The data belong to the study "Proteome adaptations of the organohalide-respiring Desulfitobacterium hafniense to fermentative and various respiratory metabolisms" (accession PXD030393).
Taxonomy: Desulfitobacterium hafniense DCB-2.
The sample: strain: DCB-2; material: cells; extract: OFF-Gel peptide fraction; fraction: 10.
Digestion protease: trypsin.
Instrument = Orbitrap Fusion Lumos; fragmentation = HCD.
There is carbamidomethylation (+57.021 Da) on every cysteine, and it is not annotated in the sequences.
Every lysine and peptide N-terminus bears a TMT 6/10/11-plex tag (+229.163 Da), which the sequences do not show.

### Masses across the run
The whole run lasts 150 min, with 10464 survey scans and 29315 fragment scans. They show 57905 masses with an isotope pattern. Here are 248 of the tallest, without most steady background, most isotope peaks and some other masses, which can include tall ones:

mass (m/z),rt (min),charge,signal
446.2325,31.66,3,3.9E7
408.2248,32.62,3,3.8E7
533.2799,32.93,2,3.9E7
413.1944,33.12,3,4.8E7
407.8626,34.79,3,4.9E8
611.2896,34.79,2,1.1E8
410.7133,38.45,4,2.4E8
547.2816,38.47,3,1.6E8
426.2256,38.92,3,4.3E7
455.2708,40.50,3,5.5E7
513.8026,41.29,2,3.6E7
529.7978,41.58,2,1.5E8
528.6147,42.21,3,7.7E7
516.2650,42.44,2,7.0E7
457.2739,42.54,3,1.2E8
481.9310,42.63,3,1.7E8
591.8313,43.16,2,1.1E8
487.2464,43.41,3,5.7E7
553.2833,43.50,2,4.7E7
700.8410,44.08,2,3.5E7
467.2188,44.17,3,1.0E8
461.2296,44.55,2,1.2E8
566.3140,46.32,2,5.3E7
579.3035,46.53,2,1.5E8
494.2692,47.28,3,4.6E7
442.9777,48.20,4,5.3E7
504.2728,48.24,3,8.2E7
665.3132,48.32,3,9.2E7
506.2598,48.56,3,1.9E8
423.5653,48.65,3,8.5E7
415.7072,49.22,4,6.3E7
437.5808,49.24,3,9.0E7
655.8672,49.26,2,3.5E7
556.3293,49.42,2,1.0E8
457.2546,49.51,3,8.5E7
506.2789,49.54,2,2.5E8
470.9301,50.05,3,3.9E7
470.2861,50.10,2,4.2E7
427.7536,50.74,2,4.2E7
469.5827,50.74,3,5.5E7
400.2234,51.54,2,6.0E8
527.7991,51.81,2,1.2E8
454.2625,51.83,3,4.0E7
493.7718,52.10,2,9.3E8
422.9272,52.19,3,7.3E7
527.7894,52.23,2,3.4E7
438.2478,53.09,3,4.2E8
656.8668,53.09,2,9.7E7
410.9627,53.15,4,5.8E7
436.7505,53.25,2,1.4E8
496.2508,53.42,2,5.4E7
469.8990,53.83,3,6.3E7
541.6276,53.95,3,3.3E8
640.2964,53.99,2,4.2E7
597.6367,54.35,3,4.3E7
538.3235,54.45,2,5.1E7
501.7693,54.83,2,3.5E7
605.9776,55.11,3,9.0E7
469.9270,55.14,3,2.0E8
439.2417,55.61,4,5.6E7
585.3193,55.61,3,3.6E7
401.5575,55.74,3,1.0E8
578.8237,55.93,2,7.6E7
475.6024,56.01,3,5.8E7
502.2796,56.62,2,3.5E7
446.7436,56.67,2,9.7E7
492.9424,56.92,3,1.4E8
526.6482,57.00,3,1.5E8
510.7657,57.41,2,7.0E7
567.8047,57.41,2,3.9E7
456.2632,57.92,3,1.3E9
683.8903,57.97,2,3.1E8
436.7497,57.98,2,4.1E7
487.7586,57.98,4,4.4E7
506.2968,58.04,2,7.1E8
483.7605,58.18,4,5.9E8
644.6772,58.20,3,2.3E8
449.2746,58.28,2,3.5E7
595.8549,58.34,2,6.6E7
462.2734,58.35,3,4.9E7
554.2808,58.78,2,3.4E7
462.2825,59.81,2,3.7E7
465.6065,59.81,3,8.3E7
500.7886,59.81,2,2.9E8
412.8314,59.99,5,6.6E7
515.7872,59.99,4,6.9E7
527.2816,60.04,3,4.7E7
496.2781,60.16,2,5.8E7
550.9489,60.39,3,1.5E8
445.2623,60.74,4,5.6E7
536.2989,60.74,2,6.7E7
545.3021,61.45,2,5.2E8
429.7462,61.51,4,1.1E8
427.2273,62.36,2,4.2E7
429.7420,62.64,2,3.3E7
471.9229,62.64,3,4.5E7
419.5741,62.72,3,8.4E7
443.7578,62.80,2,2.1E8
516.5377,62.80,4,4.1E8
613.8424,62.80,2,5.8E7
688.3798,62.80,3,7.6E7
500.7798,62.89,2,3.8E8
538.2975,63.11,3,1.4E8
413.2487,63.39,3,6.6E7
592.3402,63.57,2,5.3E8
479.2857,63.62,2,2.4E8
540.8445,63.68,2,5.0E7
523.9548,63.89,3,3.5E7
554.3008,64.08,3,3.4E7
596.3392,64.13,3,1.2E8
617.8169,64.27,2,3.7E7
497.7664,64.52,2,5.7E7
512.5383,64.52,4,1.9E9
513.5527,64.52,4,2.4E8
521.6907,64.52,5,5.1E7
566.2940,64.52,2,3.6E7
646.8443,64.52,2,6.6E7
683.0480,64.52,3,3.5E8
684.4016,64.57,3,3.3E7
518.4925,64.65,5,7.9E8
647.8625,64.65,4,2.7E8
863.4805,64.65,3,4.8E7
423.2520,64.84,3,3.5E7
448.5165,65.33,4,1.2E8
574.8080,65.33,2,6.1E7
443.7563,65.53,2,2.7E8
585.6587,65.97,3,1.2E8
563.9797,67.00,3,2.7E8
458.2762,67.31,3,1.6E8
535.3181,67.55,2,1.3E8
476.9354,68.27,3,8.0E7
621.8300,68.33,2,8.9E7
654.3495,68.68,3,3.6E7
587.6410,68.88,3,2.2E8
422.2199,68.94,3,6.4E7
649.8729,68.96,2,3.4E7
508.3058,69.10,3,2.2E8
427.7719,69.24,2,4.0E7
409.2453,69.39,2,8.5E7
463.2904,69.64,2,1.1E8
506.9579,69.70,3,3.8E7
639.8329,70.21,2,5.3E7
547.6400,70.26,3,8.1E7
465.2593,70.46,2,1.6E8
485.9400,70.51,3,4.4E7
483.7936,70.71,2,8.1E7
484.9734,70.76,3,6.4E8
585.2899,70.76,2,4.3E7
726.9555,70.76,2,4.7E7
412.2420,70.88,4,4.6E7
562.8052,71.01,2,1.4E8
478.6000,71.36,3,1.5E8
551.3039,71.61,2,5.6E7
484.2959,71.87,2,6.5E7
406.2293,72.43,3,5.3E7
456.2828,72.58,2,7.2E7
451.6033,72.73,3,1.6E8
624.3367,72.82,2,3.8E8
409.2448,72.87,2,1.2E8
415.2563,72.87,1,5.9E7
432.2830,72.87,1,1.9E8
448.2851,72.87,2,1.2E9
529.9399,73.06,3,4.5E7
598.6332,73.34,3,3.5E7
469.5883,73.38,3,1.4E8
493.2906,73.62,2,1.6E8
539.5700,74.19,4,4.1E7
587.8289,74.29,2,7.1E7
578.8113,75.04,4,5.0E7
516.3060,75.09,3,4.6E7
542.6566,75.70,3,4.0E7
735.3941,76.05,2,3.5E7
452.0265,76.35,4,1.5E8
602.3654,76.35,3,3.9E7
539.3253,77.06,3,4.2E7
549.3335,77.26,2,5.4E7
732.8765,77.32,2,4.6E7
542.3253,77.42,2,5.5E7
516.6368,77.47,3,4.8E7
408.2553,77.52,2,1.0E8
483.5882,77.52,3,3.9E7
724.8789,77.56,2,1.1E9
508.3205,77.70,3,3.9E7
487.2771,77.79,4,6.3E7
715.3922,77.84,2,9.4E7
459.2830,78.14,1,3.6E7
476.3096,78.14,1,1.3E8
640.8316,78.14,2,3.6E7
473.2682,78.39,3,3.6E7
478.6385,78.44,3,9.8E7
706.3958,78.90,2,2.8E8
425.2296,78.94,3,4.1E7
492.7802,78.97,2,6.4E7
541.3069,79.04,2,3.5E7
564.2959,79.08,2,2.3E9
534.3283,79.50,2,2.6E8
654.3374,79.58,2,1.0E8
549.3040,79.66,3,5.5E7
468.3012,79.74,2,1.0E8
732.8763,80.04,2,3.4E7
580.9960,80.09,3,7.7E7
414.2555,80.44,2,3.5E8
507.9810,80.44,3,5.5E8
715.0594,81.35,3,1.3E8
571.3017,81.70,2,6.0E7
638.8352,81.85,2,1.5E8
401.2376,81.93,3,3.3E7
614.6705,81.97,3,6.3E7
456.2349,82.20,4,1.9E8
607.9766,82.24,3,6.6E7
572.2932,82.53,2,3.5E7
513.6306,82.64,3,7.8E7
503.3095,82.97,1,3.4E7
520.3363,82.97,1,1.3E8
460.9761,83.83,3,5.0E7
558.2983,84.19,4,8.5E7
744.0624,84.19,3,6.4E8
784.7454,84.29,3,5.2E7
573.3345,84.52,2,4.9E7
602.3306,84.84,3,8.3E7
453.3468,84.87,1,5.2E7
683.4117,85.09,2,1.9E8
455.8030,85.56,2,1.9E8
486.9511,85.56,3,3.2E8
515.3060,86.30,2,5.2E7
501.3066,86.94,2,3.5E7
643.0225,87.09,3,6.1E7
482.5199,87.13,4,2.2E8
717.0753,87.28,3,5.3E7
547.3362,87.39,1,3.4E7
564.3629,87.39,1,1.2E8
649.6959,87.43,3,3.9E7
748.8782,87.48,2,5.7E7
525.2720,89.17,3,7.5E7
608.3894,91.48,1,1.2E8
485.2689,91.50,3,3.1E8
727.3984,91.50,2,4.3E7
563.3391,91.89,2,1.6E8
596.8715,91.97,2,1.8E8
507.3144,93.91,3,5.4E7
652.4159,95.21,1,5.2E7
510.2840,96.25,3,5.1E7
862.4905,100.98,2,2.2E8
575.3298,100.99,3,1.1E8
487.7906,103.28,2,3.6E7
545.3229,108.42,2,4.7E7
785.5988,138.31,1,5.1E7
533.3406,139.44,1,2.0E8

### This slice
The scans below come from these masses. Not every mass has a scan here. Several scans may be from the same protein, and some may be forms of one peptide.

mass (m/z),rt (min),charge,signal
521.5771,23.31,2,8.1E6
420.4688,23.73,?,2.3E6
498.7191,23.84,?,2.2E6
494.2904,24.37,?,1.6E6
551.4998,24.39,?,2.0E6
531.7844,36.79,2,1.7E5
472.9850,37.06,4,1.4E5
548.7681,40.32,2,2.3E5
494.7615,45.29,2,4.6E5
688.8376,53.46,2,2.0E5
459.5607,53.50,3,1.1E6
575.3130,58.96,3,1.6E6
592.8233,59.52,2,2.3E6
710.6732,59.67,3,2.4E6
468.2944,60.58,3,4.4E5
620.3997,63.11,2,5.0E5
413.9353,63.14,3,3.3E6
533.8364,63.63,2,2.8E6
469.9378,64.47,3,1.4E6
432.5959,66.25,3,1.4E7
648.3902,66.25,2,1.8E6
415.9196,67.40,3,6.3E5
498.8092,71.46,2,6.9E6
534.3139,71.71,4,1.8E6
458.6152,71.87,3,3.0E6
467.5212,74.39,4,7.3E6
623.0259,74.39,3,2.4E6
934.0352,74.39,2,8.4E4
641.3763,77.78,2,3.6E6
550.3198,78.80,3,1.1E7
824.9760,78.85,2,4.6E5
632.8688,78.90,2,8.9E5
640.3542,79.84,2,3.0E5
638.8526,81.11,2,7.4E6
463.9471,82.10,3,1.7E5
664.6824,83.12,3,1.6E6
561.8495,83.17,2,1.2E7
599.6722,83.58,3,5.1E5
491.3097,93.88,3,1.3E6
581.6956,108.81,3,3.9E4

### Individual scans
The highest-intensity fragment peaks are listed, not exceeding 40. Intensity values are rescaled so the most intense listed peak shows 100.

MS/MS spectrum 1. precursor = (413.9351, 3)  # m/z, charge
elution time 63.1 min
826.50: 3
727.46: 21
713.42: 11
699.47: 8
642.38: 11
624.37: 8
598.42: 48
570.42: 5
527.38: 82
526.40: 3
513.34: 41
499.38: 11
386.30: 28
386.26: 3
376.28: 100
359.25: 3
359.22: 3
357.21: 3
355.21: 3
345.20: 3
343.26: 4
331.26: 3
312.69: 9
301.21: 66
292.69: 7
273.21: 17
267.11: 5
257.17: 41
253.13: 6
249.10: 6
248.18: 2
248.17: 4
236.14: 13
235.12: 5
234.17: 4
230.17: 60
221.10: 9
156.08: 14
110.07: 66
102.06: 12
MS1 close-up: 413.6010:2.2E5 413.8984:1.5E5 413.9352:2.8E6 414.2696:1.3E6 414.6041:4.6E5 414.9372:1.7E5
First choice: AIIAEHK (high)
Source protein: Penicillin-binding protein 2 (Dhaf_4348, B8FVF1)
Matched peaks: immonium E 102.06 | immonium H 110.07 | cleaved tag 230.17 | internal-EH-H2O 249.10 | y2 2+ 257.17 | internal-EH 267.11 | a1 273.21 | b1 301.21 | y3-H2O 2+ 312.69 | y4 2+ 357.21 | y1-NH3 359.25 | y1 376.28 | a2 386.30 | a3 499.38 | y2 513.34 | b3 527.38 | a4 570.42 | b4 598.42 | y3-H2O 624.37 | y3 642.38 | a5 699.47 | y4 713.42 | b5 727.46 | y5 826.50

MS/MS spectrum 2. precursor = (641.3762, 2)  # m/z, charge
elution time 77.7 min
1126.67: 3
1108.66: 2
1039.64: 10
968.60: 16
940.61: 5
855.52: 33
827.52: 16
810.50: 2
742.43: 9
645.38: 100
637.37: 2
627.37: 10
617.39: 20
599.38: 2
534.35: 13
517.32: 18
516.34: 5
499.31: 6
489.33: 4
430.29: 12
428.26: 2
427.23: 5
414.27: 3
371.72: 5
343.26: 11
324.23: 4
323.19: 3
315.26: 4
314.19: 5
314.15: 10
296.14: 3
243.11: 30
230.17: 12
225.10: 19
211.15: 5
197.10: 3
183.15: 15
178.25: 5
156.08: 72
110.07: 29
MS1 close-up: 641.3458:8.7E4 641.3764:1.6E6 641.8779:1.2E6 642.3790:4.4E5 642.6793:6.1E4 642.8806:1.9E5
First choice: LSSQPILASH (high)
Source protein: Membrane dipeptidase (Dhaf_3100, B8G062)
Matched peaks: immonium H 110.07 | y1 156.08 | internal-PI-CO 183.15 | internal-PI 211.15 | y2-H2O 225.10 | cleaved tag 230.17 | y2 243.11 | y3-H2O 296.14 | y3 314.15 | a1 315.26 | internal-PIL 324.23 | b1 343.26 | y4 427.23 | b2 430.29 | a3 489.33 | b3-H2O 499.31 | b3 517.32 | a4 617.39 | b4-H2O 627.37 | y6 637.37 | b4 645.38 | b5 742.43 | a6 827.52 | b6 855.52 | a7 940.61 | b7 968.60 | b8 1039.64 | b9-H2O 1108.66 | b9 1126.67

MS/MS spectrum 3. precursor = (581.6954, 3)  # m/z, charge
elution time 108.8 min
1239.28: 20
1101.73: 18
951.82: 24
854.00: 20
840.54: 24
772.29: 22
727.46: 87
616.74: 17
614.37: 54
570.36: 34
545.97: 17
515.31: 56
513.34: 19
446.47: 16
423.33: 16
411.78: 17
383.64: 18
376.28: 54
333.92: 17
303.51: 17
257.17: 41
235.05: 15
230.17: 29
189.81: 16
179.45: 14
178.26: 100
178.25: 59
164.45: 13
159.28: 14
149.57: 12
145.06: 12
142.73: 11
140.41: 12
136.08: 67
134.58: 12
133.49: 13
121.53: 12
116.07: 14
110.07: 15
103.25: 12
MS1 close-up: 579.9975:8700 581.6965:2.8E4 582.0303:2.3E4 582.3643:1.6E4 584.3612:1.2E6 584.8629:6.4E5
First choice: IGDVLLYGLGHK (high)
Source protein: 4Fe-4S ferredoxin-type domain-containing protein (Dhaf_2860, B8FXG4)
Matched peaks: immonium H 110.07 | immonium Y 136.08 | cleaved tag 230.17 | y2 2+ 257.17 | y1 376.28 | y2 513.34 | b3 515.31 | y3 570.36 | b4 614.37 | b5 727.46 | b6 840.54

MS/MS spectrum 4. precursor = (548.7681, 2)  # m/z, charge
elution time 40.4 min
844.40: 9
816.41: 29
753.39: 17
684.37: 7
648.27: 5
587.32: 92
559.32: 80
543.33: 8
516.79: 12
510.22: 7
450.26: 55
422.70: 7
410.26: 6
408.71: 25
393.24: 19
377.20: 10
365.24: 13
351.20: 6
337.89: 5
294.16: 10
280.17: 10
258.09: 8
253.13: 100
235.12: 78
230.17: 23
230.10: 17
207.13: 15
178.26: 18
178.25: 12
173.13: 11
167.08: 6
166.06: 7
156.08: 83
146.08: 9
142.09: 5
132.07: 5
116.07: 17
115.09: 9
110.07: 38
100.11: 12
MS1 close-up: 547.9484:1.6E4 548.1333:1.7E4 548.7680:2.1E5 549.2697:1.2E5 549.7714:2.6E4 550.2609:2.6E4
First choice: YGHPCPH (high)
Source protein: Ribonuclease, Rne/Rng family (Dhaf_4339, B8FUS4)
Matched peaks: immonium H 110.07 | y1 156.08 | internal-PC-CO 230.10 | cleaved tag 230.17 | y2-H2O 235.12 | y2 253.13 | internal-PC 258.09 | a1 365.24 | b1 393.24 | b5 2+ 422.70 | b2 450.26 | y4 510.22 | a3 559.32 | b3 587.32 | b4 684.37 | a5 816.41 | b5 844.40

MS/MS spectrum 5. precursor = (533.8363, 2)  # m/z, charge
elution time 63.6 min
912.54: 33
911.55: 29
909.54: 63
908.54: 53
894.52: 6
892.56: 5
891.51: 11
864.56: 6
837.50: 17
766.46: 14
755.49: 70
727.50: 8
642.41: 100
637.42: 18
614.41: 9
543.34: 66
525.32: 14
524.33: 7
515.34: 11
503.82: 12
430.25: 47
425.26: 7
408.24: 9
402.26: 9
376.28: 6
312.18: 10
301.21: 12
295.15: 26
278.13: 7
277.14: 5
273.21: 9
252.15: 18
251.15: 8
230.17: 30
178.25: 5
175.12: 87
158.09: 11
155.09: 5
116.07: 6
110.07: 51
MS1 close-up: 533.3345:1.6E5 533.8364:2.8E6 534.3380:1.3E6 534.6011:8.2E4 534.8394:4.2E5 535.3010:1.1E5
First choice: AEIVLHR (high)
Source protein: Holo-[acyl-carrier-protein] synthase (acpS, B8G278)
Matched peaks: immonium H 110.07 | y1-NH3 158.09 | y1 175.12 | cleaved tag 230.17 | internal-LH 251.15 | a1 273.21 | y2-NH3 295.15 | b1 301.21 | y2 312.18 | a2 402.26 | y3-NH3 408.24 | y3 425.26 | b2 430.25 | a3 515.34 | y4 524.33 | parent-NH3 2+ 525.32 | b3 543.34 | a4 614.41 | y5 637.42 | b4 642.41 | a5 727.50 | b5 755.49 | y6 766.46 | a6 864.56 | b6 892.56

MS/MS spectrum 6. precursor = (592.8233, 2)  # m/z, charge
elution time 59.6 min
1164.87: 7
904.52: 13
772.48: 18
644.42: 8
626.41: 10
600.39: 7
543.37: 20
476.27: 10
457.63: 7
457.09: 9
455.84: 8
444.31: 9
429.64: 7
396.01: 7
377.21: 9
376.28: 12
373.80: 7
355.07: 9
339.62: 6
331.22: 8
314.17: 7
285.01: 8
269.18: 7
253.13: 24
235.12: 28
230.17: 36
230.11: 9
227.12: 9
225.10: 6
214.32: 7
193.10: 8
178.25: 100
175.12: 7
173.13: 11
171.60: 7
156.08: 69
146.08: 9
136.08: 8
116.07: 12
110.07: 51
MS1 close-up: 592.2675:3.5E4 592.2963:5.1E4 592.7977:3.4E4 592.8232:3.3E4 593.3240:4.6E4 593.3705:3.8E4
First choice: TIVTQCPH (high)
Source protein: 4Fe-4S ferredoxin-type domain-containing protein (Dhaf_2860, B8FXG4)
Matched peaks: immonium H 110.07 | y1 156.08 | cleaved tag 230.17 | y2-H2O 235.12 | y2 253.13 | b1 331.22 | b2 444.31 | b3 543.37 | b4-H2O 626.41 | b4 644.42 | b5 772.48

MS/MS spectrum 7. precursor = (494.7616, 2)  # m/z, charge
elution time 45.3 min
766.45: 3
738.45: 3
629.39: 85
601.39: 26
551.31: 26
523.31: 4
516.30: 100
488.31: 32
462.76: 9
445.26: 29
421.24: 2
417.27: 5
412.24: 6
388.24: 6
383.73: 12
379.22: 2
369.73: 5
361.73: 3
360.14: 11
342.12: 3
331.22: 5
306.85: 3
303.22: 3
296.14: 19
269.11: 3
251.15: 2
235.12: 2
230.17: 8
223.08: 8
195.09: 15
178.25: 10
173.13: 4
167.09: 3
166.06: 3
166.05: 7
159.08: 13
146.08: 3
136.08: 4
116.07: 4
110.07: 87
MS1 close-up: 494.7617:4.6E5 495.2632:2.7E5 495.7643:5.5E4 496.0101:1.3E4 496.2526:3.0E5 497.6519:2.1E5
First choice: TNAIHGM(ox) (high)
Source protein: Uroporphyrinogen decarboxylase (URO-D) domain-containing protein (Dhaf_1897, B8FQP8)
Matched peaks: immonium H 110.07 | y2-CH4SO 159.08 | y1 166.05 | internal-HG-CO 167.09 | internal-HG 195.09 | y2 223.08 | cleaved tag 230.17 | internal-IH 251.15 | y3-CH4SO 296.14 | a1 303.22 | b1 331.22 | y3-H2O 342.12 | y3 360.14 | b5 2+ 383.73 | b6 2+ 412.24 | a2 417.27 | b2 445.26 | parent-CH4SO 2+ 462.76 | a3 488.31 | b3 516.30 | a4 601.39 | b4 629.39 | a5 738.45 | b5 766.45

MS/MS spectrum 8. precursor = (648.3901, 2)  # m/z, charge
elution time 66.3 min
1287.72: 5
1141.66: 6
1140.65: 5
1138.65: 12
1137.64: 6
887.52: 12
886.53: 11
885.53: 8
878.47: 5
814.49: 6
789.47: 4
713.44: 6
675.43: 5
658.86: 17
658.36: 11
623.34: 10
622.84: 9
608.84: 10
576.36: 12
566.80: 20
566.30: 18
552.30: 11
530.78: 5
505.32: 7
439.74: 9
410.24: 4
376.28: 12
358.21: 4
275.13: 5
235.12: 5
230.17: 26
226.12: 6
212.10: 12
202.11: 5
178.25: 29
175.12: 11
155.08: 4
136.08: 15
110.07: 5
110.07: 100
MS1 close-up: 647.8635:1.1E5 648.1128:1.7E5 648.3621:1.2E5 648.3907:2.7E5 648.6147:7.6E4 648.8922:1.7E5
First choice: LQIETAHVR (high)
Source protein: Uncharacterized protein (Dhaf_4507, B8FWL0)
Matched peaks: immonium H 110.07 | y1 175.12 | cleaved tag 230.17 | y5-NH3 566.30 | b4 713.44 | b5 814.49 | b6 885.53

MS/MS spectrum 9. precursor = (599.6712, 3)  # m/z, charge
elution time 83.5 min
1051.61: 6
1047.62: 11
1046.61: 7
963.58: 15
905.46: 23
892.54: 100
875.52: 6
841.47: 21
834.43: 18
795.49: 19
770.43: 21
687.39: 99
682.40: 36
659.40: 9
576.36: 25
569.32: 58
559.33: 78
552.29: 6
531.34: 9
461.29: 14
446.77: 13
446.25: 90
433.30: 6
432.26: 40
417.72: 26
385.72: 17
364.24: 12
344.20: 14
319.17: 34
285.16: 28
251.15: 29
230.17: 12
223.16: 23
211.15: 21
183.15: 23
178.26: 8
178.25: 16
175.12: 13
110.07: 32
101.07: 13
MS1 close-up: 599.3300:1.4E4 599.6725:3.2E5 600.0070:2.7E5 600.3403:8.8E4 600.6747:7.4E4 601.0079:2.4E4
First choice: TDIQM(ox)APLLHISGR (high)
Source protein: Uncharacterized protein (Dhaf_2896, B8FYJ6)
Matched peaks: immonium Q 101.07 | immonium H 110.07 | y1 175.12 | internal-PL-CO 183.15 | internal-PL 211.15 | internal-LH-CO 223.16 | cleaved tag 230.17 | internal-LH 251.15 | y5 2+ 285.16 | y3 319.17 | internal-LLH 364.24 | y4 432.26 | b2 446.25 | y8 2+ 446.77 | internal-PLLH 461.29 | a3 531.34 | y5-NH3 552.29 | b3 559.33 | y5 569.32 | a4 659.40 | y6 682.40 | b4 687.39 | b5-CH4SO 770.43 | y7 795.49 | b5 834.43 | b6-CH4SO 841.47 | y8-NH3 875.52 | y8 892.54 | b6 905.46 | y9 963.58 | y10-CH4SO 1046.61 | b8-CH4SO 1051.61

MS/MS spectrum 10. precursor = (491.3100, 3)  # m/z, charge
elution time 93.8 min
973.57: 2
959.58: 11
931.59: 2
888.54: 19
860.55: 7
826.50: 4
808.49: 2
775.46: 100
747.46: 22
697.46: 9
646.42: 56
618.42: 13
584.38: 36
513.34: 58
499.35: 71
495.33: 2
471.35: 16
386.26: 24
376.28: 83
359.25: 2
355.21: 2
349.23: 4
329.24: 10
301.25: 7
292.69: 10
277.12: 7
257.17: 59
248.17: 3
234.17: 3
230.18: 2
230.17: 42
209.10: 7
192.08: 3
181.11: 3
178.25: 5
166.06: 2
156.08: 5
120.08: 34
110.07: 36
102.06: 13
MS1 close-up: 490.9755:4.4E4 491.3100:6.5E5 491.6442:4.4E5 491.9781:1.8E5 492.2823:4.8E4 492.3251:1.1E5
First choice: VGLFELAHK (high)
Source protein: Putative sigma54 specific transcriptional regulator (Dhaf_1966, B8FR91)
Matched peaks: immonium E 102.06 | immonium H 110.07 | immonium F 120.08 | internal-AH-CO 181.11 | internal-AH 209.10 | cleaved tag 230.17 | y2 2+ 257.17 | internal-FE 277.12 | y3 2+ 292.69 | a1 301.25 | b1 329.24 | y4 2+ 349.23 | y1-NH3 359.25 | y1 376.28 | b2 386.26 | a3 471.35 | y2-H2O 495.33 | b3 499.35 | y2 513.34 | y3 584.38 | a4 618.42 | b4 646.42 | y4 697.46 | a5 747.46 | b5 775.46 | y5-H2O 808.49 | y5 826.50 | a6 860.55 | b6 888.54 | a7 931.59 | b7 959.58 | y6 973.57

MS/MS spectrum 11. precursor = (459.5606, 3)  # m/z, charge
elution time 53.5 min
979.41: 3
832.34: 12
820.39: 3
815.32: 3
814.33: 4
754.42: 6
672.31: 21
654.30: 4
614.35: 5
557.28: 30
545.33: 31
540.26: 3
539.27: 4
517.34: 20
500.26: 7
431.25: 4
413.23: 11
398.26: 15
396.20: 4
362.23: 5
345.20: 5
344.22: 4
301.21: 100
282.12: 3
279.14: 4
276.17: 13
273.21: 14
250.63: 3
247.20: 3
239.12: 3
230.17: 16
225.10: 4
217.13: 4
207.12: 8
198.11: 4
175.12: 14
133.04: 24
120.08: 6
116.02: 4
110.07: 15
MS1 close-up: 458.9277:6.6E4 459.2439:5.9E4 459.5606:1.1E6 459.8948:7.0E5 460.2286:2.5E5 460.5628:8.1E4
First choice: APFCDGSHTR (high)
Source protein: Zinc finger CDGSH-type domain protein (Dhaf_0591, B8FV11)
Matched peaks: immonium H 110.07 | immonium F 120.08 | immonium C(cam) 133.04 | y1 175.12 | y3-H2O 2+ 198.11 | y3 2+ 207.12 | internal-SH 225.10 | cleaved tag 230.17 | internal-HT 239.12 | y4 2+ 250.63 | a1 273.21 | y2 276.17 | y5 2+ 279.14 | internal-GSH 282.12 | b1 301.21 | y3-NH3 396.20 | b2 398.26 | y3 413.23 | y4 500.26 | a3 517.34 | y5-H2O 539.27 | y5-NH3 540.26 | b3 545.33 | y5 557.28 | y6-H2O 654.30 | y6 672.31 | y7-H2O 814.33 | y7-NH3 815.32 | b5 820.39 | y7 832.34 | y8 979.41

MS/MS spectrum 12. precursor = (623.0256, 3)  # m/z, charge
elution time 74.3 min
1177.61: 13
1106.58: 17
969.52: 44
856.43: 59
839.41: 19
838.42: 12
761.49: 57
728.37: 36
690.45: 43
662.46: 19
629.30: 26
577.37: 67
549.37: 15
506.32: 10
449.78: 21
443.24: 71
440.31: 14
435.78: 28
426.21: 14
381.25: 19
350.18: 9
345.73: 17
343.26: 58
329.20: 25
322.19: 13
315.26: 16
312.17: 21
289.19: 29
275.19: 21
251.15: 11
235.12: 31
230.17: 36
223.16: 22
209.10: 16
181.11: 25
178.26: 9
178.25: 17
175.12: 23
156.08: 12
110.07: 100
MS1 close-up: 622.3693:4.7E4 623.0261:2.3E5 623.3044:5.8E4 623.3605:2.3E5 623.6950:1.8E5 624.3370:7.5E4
First choice: LPHIAHIQVADNPGR (high)
Source protein: Hydroxypyruvate isomerase (Dhaf_1174, B8G117)
Matched peaks: immonium H 110.07 | y1 175.12 | internal-AH-CO 181.11 | internal-AH 209.10 | internal-HI-CO 223.16 | cleaved tag 230.17 | internal-PH 235.12 | internal-HI 251.15 | b3 2+ 289.19 | y3-NH3 312.17 | a1 315.26 | internal-HIA 322.19 | y3 329.20 | b1 343.26 | b4 2+ 345.73 | b5 2+ 381.25 | y4-NH3 426.21 | b2 440.31 | y4 443.24 | b6 2+ 449.78 | b7 2+ 506.32 | a3 549.37 | b3 577.37 | y6 629.30 | a4 662.46 | b4 690.45 | y7 728.37 | b5 761.49 | y8-H2O 838.42 | y8-NH3 839.41 | y8 856.43 | y9 969.52 | y10 1106.58 | y11 1177.61

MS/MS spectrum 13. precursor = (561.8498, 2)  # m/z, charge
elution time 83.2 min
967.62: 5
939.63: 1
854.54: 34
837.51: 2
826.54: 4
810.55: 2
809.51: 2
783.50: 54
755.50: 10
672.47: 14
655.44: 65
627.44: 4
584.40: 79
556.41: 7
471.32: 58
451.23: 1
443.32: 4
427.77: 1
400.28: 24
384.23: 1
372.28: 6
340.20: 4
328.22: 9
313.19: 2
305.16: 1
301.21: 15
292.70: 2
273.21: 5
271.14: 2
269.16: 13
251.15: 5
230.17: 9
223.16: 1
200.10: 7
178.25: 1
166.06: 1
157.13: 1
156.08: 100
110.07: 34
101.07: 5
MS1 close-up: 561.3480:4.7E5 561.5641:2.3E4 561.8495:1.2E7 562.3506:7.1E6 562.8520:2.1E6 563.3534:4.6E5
First choice: AVALAQALH (high)
Source protein: Hydroxypyruvate isomerase (Dhaf_1174, B8G117)
Matched peaks: immonium Q 101.07 | immonium H 110.07 | y1 156.08 | internal-AQ 200.10 | cleaved tag 230.17 | y2-H2O 251.15 | y2 269.16 | internal-AQA 271.14 | a1 273.21 | b1 301.21 | internal-LAQ 313.19 | y3 340.20 | a2 372.28 | internal-ALAQ 384.23 | b2 400.28 | a3 443.32 | y4-NH3 451.23 | b3 471.32 | a4 556.41 | b4 584.40 | a5 627.44 | b5 655.44 | a6 755.50 | b6 783.50 | a7 826.54 | b7-NH3 837.51 | b7 854.54 | a8 939.63 | b8 967.62

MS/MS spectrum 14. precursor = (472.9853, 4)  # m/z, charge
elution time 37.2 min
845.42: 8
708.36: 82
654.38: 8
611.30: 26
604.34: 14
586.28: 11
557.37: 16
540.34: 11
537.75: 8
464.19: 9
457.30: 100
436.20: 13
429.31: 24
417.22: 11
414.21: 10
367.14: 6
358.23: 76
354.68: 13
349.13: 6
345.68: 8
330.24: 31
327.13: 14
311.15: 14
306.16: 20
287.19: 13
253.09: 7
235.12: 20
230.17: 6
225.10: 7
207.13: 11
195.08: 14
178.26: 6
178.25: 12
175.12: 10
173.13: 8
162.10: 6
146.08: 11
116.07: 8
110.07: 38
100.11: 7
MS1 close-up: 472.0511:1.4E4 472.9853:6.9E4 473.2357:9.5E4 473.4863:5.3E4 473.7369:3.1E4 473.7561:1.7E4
First choice: GAVM(ox)NPNDHPHGGGAGR (medium)
Matched peaks: immonium H 110.07 | y1 175.12 | internal-HP-CO 207.13 | internal-DH-CO 225.10 | cleaved tag 230.17 | internal-HP 235.12 | internal-DH 253.09 | b1 287.19 | y7 2+ 306.16 | internal-PND 327.13 | a2 330.24 | y8 2+ 354.68 | b2 358.23 | internal-NDH 367.14 | y5 417.22 | a3 429.31 | b3 457.30 | internal-PNDH 464.19 | y11 2+ 537.75 | b4-CH4SO 540.34 | y12 2+ 586.28 | b4 604.34 | y7 611.30 | b5-CH4SO 654.38 | y8 708.36 | y9 845.42

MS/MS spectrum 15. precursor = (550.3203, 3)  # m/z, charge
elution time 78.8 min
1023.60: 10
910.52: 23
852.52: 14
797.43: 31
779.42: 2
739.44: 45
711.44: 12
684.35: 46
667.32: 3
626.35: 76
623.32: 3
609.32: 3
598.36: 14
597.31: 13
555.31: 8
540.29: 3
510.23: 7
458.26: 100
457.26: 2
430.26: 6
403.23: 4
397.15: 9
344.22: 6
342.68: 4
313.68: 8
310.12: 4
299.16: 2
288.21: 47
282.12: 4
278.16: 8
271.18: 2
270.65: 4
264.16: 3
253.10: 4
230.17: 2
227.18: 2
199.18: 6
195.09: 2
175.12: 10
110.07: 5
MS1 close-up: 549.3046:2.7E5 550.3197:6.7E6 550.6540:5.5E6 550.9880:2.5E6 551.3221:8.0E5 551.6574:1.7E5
First choice: NNPAILISGHDLR (high)
Source protein: Hydroxylamine reductase (hcp, B8FWP2)
Matched peaks: immonium H 110.07 | y1 175.12 | internal-GH 195.09 | internal-IL-CO 199.18 | internal-IL 227.18 | cleaved tag 230.17 | internal-HD 253.10 | y4 2+ 270.65 | y2-NH3 271.18 | internal-SGH 282.12 | y2 288.21 | y5 2+ 299.16 | internal-GHD 310.12 | y6 2+ 342.68 | b1 344.22 | internal-SGHD 397.15 | y3 403.23 | a2 430.26 | b2 458.26 | y4 540.29 | b3 555.31 | y5 597.31 | a4 598.36 | b4-NH3 609.32 | b4 626.35 | y6-NH3 667.32 | y6 684.35 | a5 711.44 | b5 739.44 | y7-H2O 779.42 | y7 797.43 | b6 852.52 | y8 910.52 | y9 1023.60

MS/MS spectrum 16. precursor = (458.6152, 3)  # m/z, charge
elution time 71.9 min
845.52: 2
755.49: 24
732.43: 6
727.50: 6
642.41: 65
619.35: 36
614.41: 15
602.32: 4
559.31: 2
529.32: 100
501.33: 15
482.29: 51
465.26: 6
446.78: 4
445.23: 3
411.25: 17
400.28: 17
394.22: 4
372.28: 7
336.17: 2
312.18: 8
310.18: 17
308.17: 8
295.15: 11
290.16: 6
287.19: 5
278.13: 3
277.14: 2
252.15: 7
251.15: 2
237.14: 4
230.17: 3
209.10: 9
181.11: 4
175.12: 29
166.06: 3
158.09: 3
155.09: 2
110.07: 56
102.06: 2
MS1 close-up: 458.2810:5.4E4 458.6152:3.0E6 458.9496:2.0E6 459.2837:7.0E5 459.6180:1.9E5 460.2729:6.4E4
First choice: GLELIHAVHR (high)
Source protein: Membrane dipeptidase (Dhaf_3100, B8G062)
Matched peaks: immonium E 102.06 | immonium H 110.07 | y1-NH3 158.09 | y1 175.12 | internal-HA-CO 181.11 | internal-HA 209.10 | cleaved tag 230.17 | internal-VH 237.14 | internal-IH 251.15 | b1 287.19 | y2-NH3 295.15 | internal-HAV 308.17 | y5 2+ 310.18 | y2 312.18 | a2 372.28 | y3-NH3 394.22 | b2 400.28 | y3 411.25 | internal-HAVH 445.23 | b6 2+ 446.78 | y4-NH3 465.26 | y4 482.29 | a3 501.33 | b3 529.32 | y5-NH3 602.32 | a4 614.41 | y5 619.35 | b4 642.41 | a5 727.50 | y6 732.43 | b5 755.49 | y7 845.52

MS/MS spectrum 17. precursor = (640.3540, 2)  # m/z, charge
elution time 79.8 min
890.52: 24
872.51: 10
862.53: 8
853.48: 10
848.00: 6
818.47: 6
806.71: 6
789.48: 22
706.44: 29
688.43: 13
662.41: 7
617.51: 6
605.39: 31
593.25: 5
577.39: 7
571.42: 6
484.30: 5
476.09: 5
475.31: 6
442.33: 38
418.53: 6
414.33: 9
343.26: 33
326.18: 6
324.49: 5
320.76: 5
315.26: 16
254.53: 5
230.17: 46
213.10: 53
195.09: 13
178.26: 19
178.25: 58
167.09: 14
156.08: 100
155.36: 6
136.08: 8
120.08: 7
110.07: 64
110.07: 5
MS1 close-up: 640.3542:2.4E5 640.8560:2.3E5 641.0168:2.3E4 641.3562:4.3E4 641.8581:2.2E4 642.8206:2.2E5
First choice: IVYTM(ox)TLGH (high)
Source protein: Putative sigma54 specific transcriptional regulator (Dhaf_1966, B8FR91)
Matched peaks: immonium H 110.07 | immonium Y 136.08 | y1 156.08 | y2-H2O 195.09 | y2 213.10 | cleaved tag 230.17 | a1 315.26 | y3 326.18 | b1 343.26 | a2 414.33 | b2 442.33 | a3 577.39 | b3 605.39 | b4-H2O 688.43 | b4 706.44 | b5-CH4SO 789.48 | b5 853.48 | b6-CH4SO 890.52

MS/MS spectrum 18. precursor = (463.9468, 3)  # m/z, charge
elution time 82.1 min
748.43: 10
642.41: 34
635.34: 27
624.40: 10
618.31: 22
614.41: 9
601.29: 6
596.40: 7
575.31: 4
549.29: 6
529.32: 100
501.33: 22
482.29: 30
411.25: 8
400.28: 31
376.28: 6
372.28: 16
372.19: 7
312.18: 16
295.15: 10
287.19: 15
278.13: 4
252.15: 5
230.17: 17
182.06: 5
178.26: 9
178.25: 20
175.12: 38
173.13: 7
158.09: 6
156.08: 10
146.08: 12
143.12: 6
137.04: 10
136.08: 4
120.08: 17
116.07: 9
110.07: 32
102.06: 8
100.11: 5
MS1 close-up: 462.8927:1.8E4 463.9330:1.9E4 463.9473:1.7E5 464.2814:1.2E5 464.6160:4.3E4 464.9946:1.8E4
Compared with scan 16, the neutral mass is about 15.99 Da heavier. Shared peaks include scan 16's b1, b2, b3, b4, y1, y2, y3 and y4. Shifted by that mass: that scan's y5 to 635.34, y6 to 748.43.
First choice: GLELIH(ox)AVHR (fairly high)
Source protein: Membrane dipeptidase (Dhaf_3100, B8G062)
Matched peaks: immonium E 102.06 | immonium H 110.07 | y1-NH3 158.09 | y1 175.12 | cleaved tag 230.17 | b1 287.19 | y2-NH3 295.15 | y2 312.18 | a2 372.28 | b2 400.28 | y3 411.25 | y4 482.29 | a3 501.33 | b3 529.32 | a4 614.41 | y5-NH3 618.31 | b4-H2O 624.40 | y5 635.34 | b4 642.41 | y6 748.43

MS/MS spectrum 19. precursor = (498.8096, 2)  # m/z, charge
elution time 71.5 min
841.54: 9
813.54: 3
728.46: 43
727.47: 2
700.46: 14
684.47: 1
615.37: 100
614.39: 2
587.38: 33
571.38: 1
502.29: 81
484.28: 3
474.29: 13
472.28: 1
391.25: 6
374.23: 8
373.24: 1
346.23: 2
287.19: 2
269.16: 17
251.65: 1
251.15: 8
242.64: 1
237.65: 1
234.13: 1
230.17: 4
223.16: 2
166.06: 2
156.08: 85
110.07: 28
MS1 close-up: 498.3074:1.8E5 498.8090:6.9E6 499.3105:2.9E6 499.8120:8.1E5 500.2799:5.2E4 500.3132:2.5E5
First choice: GSQLILH (high)
Source protein: Protein-glutamate methylesterase/protein-glutamine glutaminase (cheB, Q24T61)
Matched peaks: immonium H 110.07 | y1 156.08 | cleaved tag 230.17 | y2-H2O 251.15 | y2 269.16 | b1 287.19 | a2 346.23 | b2 374.23 | a3 474.29 | b3-H2O 484.28 | b3 502.29 | a4 587.38 | b4 615.37 | a5 700.46 | b5 728.46 | a6 813.54 | b6 841.54

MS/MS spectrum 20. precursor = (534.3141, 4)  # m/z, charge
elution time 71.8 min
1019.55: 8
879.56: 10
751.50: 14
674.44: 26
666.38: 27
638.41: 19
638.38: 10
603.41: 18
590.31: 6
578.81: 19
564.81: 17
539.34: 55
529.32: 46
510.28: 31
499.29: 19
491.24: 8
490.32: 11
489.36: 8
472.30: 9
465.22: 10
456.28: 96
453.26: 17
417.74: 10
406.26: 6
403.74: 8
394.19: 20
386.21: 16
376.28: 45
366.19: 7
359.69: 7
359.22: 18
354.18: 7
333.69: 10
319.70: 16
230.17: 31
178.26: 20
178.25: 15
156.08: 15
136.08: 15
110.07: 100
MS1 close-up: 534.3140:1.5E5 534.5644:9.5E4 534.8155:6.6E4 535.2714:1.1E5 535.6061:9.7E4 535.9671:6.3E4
First choice: ELGHPAANHVQLVYK (high)
Source protein: Ribonuclease, Rne/Rng family (Dhaf_4339, B8FUS4)
Matched peaks: immonium H 110.07 | immonium Y 136.08 | cleaved tag 230.17 | b4 2+ 333.69 | internal-PAAN 354.18 | b1 359.22 | y1 376.28 | b9 3+ 386.21 | internal-AANH 394.19 | b6 2+ 417.74 | b7 2+ 453.26 | b2 472.30 | internal-PAANH 491.24 | b8 2+ 510.28 | b3 529.32 | y2 539.34 | b9 2+ 578.81 | internal-PAANHV 590.31 | y3 638.41 | b4 666.38 | y4 751.50 | y5 879.56 | b8 1019.55

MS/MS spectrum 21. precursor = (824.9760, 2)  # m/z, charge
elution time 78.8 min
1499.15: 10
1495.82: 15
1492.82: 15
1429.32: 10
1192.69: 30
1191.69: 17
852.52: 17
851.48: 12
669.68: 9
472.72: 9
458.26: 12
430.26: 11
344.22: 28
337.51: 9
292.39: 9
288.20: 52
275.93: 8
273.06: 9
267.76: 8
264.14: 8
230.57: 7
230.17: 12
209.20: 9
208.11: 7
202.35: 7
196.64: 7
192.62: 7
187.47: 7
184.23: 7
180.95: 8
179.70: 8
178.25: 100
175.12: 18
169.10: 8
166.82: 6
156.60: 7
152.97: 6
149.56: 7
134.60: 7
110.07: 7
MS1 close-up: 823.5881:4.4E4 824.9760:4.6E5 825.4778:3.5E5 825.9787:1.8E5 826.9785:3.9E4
Same neutral mass as scan 15, at another charge and at about the same time. Shared peaks include scan 15's b1, b2, b6, y1 and y2.
First choice: NNPAILISGHDLR (fairly high)
Source protein: Hydroxylamine reductase (hcp, B8FWP2)
Matched peaks: immonium H 110.07 | y1 175.12 | cleaved tag 230.17 | y2 288.20 | b1 344.22 | a2 430.26 | b2 458.26 | b6 852.52 | y11 1191.69

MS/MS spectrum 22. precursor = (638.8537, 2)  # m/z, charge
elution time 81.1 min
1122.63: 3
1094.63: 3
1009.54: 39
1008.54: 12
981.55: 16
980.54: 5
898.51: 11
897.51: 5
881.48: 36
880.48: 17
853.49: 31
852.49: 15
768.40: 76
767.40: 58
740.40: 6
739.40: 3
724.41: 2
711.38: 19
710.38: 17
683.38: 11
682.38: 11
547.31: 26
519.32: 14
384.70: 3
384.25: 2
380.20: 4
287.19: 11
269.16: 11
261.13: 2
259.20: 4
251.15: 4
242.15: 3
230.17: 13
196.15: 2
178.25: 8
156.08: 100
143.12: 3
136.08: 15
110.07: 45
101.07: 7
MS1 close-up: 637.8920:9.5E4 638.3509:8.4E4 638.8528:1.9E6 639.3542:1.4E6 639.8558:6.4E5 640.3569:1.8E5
First choice: GPYYGIQIH (high)
Source protein: Fumarate reductase/succinate dehydrogenase flavoprotein domain protein (Dhaf_0777, B8FWV5)
Matched peaks: immonium Q 101.07 | immonium H 110.07 | immonium Y 136.08 | y1 156.08 | cleaved tag 230.17 | internal-IQ 242.15 | y2-H2O 251.15 | a1 259.20 | internal-PY 261.13 | y2 269.16 | b1 287.19 | y3-NH3 380.20 | b2 384.25 | a3 519.32 | b3 547.31 | a4 682.38 | b4 710.38 | a5 739.40 | b5 767.40 | a6 852.49 | b6 880.48 | a7 980.54 | b7 1008.54

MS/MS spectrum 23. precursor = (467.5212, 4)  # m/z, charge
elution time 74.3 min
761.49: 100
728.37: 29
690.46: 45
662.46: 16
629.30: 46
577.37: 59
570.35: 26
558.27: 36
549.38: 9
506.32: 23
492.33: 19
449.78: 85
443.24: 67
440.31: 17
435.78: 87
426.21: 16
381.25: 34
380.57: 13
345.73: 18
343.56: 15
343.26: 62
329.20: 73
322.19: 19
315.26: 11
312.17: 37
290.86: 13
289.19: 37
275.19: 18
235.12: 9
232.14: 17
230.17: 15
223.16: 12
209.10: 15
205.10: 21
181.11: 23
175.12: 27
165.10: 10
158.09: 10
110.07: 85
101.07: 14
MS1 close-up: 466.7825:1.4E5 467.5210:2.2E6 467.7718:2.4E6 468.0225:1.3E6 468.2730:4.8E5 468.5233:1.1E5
Same neutral mass as scan 12, at another charge and at about the same time. Shared peaks include that scan's b5 2+, b6 2+, b7 2+, y1, y3, y4, y6 and y7.
First choice: LPHIAHIQVADNPGR (high)
Source protein: Hydroxypyruvate isomerase (Dhaf_1174, B8G117)
Matched peaks: immonium Q 101.07 | immonium H 110.07 | y1-NH3 158.09 | y3 2+ 165.10 | y1 175.12 | internal-AH-CO 181.11 | internal-AH 209.10 | cleaved tag 230.17 | y2 232.14 | internal-PH 235.12 | b3 2+ 289.19 | y3-NH3 312.17 | a1 315.26 | internal-HIA 322.19 | y3 329.20 | b1 343.26 | b4 2+ 345.73 | b8 3+ 380.57 | b5 2+ 381.25 | y4-NH3 426.21 | b2 440.31 | y4 443.24 | b6 2+ 449.78 | b7 2+ 506.32 | a3 549.38 | y5 558.27 | b8 2+ 570.35 | b3 577.37 | y6 629.30 | a4 662.46 | b4 690.46 | y7 728.37 | b5 761.49

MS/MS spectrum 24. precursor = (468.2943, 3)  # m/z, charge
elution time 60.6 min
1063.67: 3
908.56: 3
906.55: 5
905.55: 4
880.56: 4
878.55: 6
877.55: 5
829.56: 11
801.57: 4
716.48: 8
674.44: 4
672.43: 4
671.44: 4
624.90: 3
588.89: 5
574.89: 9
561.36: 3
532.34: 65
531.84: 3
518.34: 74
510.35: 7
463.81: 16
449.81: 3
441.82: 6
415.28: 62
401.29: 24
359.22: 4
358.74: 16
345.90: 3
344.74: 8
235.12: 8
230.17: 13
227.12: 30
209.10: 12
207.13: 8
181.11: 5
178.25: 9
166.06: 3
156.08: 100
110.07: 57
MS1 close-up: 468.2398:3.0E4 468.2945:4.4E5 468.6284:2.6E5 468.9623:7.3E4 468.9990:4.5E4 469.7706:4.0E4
First choice: EKLPHIAH (high)
Source protein: Hydroxypyruvate isomerase (Dhaf_1174, B8G117)
Matched peaks: immonium H 110.07 | y1 156.08 | internal-PH-CO 207.13 | y2-H2O 209.10 | y2 227.12 | cleaved tag 230.17 | internal-PH 235.12 | b2 2+ 358.74 | b1 359.22 | b3 2+ 415.28 | b4 2+ 463.81 | b5 2+ 532.34 | b6 2+ 588.89 | b2 716.48 | a3 801.57 | b3 829.56 | b5 1063.67

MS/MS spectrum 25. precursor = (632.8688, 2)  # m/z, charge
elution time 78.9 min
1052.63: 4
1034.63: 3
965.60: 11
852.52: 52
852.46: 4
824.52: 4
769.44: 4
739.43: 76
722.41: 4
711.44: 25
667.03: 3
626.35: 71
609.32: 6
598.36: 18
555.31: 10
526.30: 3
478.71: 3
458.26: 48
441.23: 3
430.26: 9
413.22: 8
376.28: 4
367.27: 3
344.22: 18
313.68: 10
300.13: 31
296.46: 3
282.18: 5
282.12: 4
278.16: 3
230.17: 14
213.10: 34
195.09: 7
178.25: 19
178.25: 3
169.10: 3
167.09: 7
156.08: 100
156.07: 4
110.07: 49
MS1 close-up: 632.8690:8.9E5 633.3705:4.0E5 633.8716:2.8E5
Relative to scan 21, this peptide measures about 384.21 Da lighter. Recurring here: scan 21's b1, b2 and b6.
First choice: NNPAILISGH (high)
Source protein: Hydroxylamine reductase (hcp, B8FWP2)
Matched peaks: immonium H 110.07 | y1 156.08 | internal-PA 169.10 | y2-H2O 195.09 | y2 213.10 | cleaved tag 230.17 | y3-H2O 282.12 | internal-PAI 282.18 | y3 300.13 | b1 344.22 | y4 413.22 | a2 430.26 | b2-NH3 441.23 | b2 458.26 | y5 526.30 | b3 555.31 | a4 598.36 | b4-NH3 609.32 | b4 626.35 | a5 711.44 | b5-NH3 722.41 | b5 739.43 | a6 824.52 | b6 852.52 | b7 965.60 | b8-H2O 1034.63 | b8 1052.63

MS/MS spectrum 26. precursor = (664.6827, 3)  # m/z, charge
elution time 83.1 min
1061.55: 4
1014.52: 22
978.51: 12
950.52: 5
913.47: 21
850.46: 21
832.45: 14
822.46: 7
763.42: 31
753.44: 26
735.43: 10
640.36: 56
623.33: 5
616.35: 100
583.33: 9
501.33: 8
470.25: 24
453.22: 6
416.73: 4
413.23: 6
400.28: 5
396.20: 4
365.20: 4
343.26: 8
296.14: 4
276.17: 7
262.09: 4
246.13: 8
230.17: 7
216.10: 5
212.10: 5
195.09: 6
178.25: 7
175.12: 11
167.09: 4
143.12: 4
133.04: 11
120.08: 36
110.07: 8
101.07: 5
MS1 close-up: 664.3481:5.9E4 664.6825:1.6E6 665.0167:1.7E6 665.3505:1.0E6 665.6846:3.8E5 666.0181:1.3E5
First choice: LGTDFSQTCIGIGHTR (high)
Source protein: Glutamine--fructose-6-phosphate aminotransferase [isomerizing] (glmS, B8FX13)
Matched peaks: immonium Q 101.07 | immonium H 110.07 | immonium F 120.08 | immonium C(cam) 133.04 | internal-GH-CO 167.09 | y1 175.12 | internal-GH 195.09 | internal-SQ 216.10 | cleaved tag 230.17 | internal-TC 262.09 | y2 276.17 | internal-GHT 296.14 | b1 343.26 | internal-GIGH 365.20 | y3-NH3 396.20 | b2 400.28 | y3 413.23 | y4-NH3 453.22 | y4 470.25 | b3 501.33 | y5 583.33 | b4 616.35 | y6-NH3 623.33 | y6 640.36 | y7-H2O 735.43 | y7 753.44 | b5 763.42 | a6 822.46 | b6-H2O 832.45 | b6 850.46 | y8 913.47 | a7 950.52 | b7 978.51 | y9 1014.52 | b8-H2O 1061.55

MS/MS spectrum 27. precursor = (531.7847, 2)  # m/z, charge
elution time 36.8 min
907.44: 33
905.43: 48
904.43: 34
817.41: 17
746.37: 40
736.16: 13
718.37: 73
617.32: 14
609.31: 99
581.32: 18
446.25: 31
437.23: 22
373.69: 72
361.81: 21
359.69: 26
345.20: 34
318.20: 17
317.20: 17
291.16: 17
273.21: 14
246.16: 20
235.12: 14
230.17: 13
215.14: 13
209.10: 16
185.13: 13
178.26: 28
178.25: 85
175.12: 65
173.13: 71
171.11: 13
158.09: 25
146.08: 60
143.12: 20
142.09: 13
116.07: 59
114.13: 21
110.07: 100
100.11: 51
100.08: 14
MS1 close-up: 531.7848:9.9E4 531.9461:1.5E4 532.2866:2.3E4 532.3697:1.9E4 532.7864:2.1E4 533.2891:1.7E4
First choice: DTYHAAR (high)
Source protein: Hydroxypyruvate isomerase (Dhaf_1174, B8G117)
Matched peaks: immonium H 110.07 | y1-NH3 158.09 | y1 175.12 | internal-HA 209.10 | cleaved tag 230.17 | y2 246.16 | y3 317.20 | b1 345.20 | b4 2+ 373.69 | y4-NH3 437.23 | b2 446.25 | a3 581.32 | b3 609.31 | y5 617.32 | y6 718.37 | b4 746.37 | b5 817.41

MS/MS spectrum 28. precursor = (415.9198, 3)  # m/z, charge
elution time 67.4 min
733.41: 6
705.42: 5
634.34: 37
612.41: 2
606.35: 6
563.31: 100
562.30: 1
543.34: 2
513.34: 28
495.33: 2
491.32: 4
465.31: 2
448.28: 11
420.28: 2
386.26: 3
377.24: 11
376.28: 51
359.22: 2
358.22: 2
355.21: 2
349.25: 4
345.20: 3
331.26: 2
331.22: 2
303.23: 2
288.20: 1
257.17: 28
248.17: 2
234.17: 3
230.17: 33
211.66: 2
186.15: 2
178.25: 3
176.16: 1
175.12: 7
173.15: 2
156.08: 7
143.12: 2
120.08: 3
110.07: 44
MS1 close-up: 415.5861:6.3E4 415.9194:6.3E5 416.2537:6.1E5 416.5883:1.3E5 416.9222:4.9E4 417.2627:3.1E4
First choice: FADAVHK (high)
Source protein: ABC transporter related (Dhaf_4629, B8FXM9)
Matched peaks: immonium H 110.07 | immonium F 120.08 | cleaved tag 230.17 | y2 2+ 257.17 | a1 349.25 | y1 376.28 | b1 377.24 | a2 420.28 | b2 448.28 | y2-H2O 495.33 | y2 513.34 | b3 563.31 | a4 606.35 | y3 612.41 | b4 634.34 | a5 705.42 | b5 733.41

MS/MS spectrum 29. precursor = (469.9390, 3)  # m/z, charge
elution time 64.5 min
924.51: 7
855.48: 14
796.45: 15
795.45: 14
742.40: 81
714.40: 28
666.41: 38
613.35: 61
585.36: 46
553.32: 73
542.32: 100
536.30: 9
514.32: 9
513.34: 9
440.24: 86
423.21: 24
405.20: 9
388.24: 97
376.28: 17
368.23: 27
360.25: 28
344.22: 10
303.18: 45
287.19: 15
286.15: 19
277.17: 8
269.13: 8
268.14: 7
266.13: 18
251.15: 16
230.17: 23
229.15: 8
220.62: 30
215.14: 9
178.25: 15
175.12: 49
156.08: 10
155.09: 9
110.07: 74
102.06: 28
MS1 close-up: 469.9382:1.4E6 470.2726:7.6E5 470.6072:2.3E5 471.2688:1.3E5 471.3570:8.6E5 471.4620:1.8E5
First choice: GTPGAELLHQR (high)
Source protein: L-carnitine dehydratase/bile acid-inducible protein F (Dhaf_0307, B8G0V5)
Matched peaks: immonium E 102.06 | immonium H 110.07 | y1 175.12 | y3 2+ 220.62 | cleaved tag 230.17 | internal-LH 251.15 | internal-HQ 266.13 | y4 2+ 277.17 | y2-NH3 286.15 | b1 287.19 | y2 303.18 | a2 360.25 | b2 388.24 | y3-NH3 423.21 | y3 440.24 | a4 514.32 | y4-NH3 536.30 | b4 542.32 | y4 553.32 | a5 585.36 | b5 613.35 | y5 666.41 | a6 714.40 | b6 742.40 | y6 795.45 | b7 855.48

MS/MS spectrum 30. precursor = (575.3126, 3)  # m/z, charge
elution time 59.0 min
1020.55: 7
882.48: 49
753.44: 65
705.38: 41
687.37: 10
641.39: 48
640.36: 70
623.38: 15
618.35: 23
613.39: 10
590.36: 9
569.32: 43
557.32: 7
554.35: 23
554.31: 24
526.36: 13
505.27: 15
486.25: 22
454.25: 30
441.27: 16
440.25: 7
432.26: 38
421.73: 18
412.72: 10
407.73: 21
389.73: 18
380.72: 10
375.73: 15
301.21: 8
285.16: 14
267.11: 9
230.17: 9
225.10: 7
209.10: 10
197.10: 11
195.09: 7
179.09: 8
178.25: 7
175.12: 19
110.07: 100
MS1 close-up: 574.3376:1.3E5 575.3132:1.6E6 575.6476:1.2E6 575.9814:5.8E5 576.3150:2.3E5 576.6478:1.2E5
First choice: no reliable match

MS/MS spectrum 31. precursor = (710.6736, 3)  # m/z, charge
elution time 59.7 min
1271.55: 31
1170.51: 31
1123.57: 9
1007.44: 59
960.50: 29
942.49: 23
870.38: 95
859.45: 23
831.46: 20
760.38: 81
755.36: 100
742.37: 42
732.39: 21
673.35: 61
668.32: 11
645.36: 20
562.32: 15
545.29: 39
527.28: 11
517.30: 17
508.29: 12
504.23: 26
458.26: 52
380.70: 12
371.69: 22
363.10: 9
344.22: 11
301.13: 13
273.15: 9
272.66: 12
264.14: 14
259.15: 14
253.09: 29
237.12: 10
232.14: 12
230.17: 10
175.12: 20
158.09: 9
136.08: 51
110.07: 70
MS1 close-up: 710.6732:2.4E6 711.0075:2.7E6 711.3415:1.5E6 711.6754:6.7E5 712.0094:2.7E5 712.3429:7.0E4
First choice: GGNSQSVTYHDSCYLGR (high)
Source protein: 4Fe-4S ferredoxin-type domain-containing protein (Dhaf_2860, B8FXG4)
Matched peaks: immonium H 110.07 | immonium Y 136.08 | y1-NH3 158.09 | y1 175.12 | cleaved tag 230.17 | y2 232.14 | internal-HD 253.09 | internal-YH 301.13 | b2 344.22 | internal-DSC 363.10 | b3 458.26 | y8 2+ 504.23 | y4 508.29 | a4 517.30 | b4-H2O 527.28 | b4 545.29 | a5 645.36 | y5 668.32 | b5 673.35 | a6 732.39 | b6-H2O 742.37 | y6 755.36 | b6 760.38 | a7 831.46 | b7 859.45 | y7 870.38 | b8-H2O 942.49 | b8 960.50 | y8 1007.44 | b9 1123.57 | y9 1170.51 | y10 1271.55

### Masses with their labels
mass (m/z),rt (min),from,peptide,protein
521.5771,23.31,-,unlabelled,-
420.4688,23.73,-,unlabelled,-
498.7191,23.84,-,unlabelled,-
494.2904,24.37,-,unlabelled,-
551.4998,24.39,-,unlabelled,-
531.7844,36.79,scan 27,DTYHAAR,Hydroxypyruvate isomerase (B8G117)
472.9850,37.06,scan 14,GAVM(ox)NPNDHPHGGGAGR (uncertain),-
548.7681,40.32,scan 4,YGHPCPH,"Ribonuclease, Rne/Rng family (B8FUS4)"
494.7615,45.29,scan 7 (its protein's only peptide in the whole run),TNAIHGM(ox),Uroporphyrinogen decarboxylase (URO-D) domain-containing protein (B8FQP8) (rests on one peptide)
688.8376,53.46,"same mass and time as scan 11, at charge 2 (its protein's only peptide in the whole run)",APFCDGSHTR,Zinc finger CDGSH-type domain protein (B8FV11) (rests on one peptide)
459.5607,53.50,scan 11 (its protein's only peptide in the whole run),APFCDGSHTR,Zinc finger CDGSH-type domain protein (B8FV11) (rests on one peptide)
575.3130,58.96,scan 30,unlabelled,-
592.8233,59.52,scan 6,TIVTQCPH,4Fe-4S ferredoxin-type domain-containing protein (B8FXG4)
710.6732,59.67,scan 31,GGNSQSVTYHDSCYLGR,4Fe-4S ferredoxin-type domain-containing protein (B8FXG4)
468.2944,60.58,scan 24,EKLPHIAH,Hydroxypyruvate isomerase (B8G117)
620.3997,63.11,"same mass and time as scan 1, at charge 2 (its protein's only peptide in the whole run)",AIIAEHK,Penicillin-binding protein 2 (B8FVF1) (rests on one peptide)
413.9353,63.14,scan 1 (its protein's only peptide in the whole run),AIIAEHK,Penicillin-binding protein 2 (B8FVF1) (rests on one peptide)
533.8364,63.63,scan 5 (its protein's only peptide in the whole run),AEIVLHR,acpS (rests on one peptide)
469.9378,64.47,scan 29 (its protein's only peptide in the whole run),GTPGAELLHQR,L-carnitine dehydratase/bile acid-inducible protein F (B8G0V5) (rests on one peptide)
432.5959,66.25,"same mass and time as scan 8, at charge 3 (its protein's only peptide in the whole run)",LQIETAHVR,Uncharacterized protein (B8FWL0) (rests on one peptide)
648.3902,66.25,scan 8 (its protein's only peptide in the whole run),LQIETAHVR,Uncharacterized protein (B8FWL0) (rests on one peptide)
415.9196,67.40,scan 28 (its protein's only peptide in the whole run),FADAVHK,ABC transporter related (B8FXM9) (rests on one peptide)
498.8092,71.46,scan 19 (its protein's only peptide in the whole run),GSQLILH,cheB (rests on one peptide)
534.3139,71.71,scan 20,ELGHPAANHVQLVYK,"Ribonuclease, Rne/Rng family (B8FUS4)"
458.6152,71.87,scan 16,GLELIHAVHR,Membrane dipeptidase (B8G062)
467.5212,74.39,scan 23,LPHIAHIQVADNPGR,Hydroxypyruvate isomerase (B8G117)
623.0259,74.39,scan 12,LPHIAHIQVADNPGR,Hydroxypyruvate isomerase (B8G117)
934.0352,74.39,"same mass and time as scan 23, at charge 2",LPHIAHIQVADNPGR,Hydroxypyruvate isomerase (B8G117)
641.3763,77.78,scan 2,LSSQPILASH,Membrane dipeptidase (B8G062)
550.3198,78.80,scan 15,NNPAILISGHDLR,hcp
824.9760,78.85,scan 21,NNPAILISGHDLR,hcp
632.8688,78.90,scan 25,NNPAILISGH,hcp
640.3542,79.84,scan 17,IVYTM(ox)TLGH,Putative sigma54 specific transcriptional regulator (B8FR91)
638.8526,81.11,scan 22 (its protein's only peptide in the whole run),GPYYGIQIH,Fumarate reductase/succinate dehydrogenase flavoprotein domain protein (B8FWV5) (rests on one peptide)
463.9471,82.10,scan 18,GLELIH(ox)AVHR,Membrane dipeptidase (B8G062)
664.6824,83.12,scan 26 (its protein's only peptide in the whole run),LGTDFSQTCIGIGHTR,glmS (rests on one peptide)
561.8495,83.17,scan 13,AVALAQALH,Hydroxypyruvate isomerase (B8G117)
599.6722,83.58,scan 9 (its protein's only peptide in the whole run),TDIQM(ox)APLLHISGR,Uncharacterized protein (B8FYJ6) (rests on one peptide)
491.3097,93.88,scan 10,VGLFELAHK,Putative sigma54 specific transcriptional regulator (B8FR91)
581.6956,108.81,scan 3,IGDVLLYGLGHK,4Fe-4S ferredoxin-type domain-containing protein (B8FXG4)

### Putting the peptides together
- Scans 2, 16 and 18: 2 peptides of Membrane dipeptidase (Dhaf_3100, B8G062). These scans cover residues 65-74 and 186-195 of its 315 residues.
- Scans 3, 6 and 31: 3 peptides of 4Fe-4S ferredoxin-type domain-containing protein (Dhaf_2860, B8FXG4). These scans cover residues 54-65, 526-533 and 579-595 of its 699 residues.
- Scans 4 and 20: 2 peptides of Ribonuclease, Rne/Rng family (Dhaf_4339, B8FUS4). These scans cover residues 246-260 and 398-404 of its 411 residues.
- Scans 10 and 17: 2 peptides of Putative sigma54 specific transcriptional regulator (Dhaf_1966, B8FR91). These scans cover residues 4-12 and 408-416 of its 628 residues.
- Scans 12, 13, 23, 24 and 27: 4 peptides of Hydroxypyruvate isomerase (Dhaf_1174, B8G117). These scans cover residues 94-102, 182-188 and 199-215 of its 262 residues.
- Scans 15, 21 and 25: 2 peptides of Hydroxylamine reductase (hcp, B8FWP2). These scans cover residues 234-246 of its 549 residues.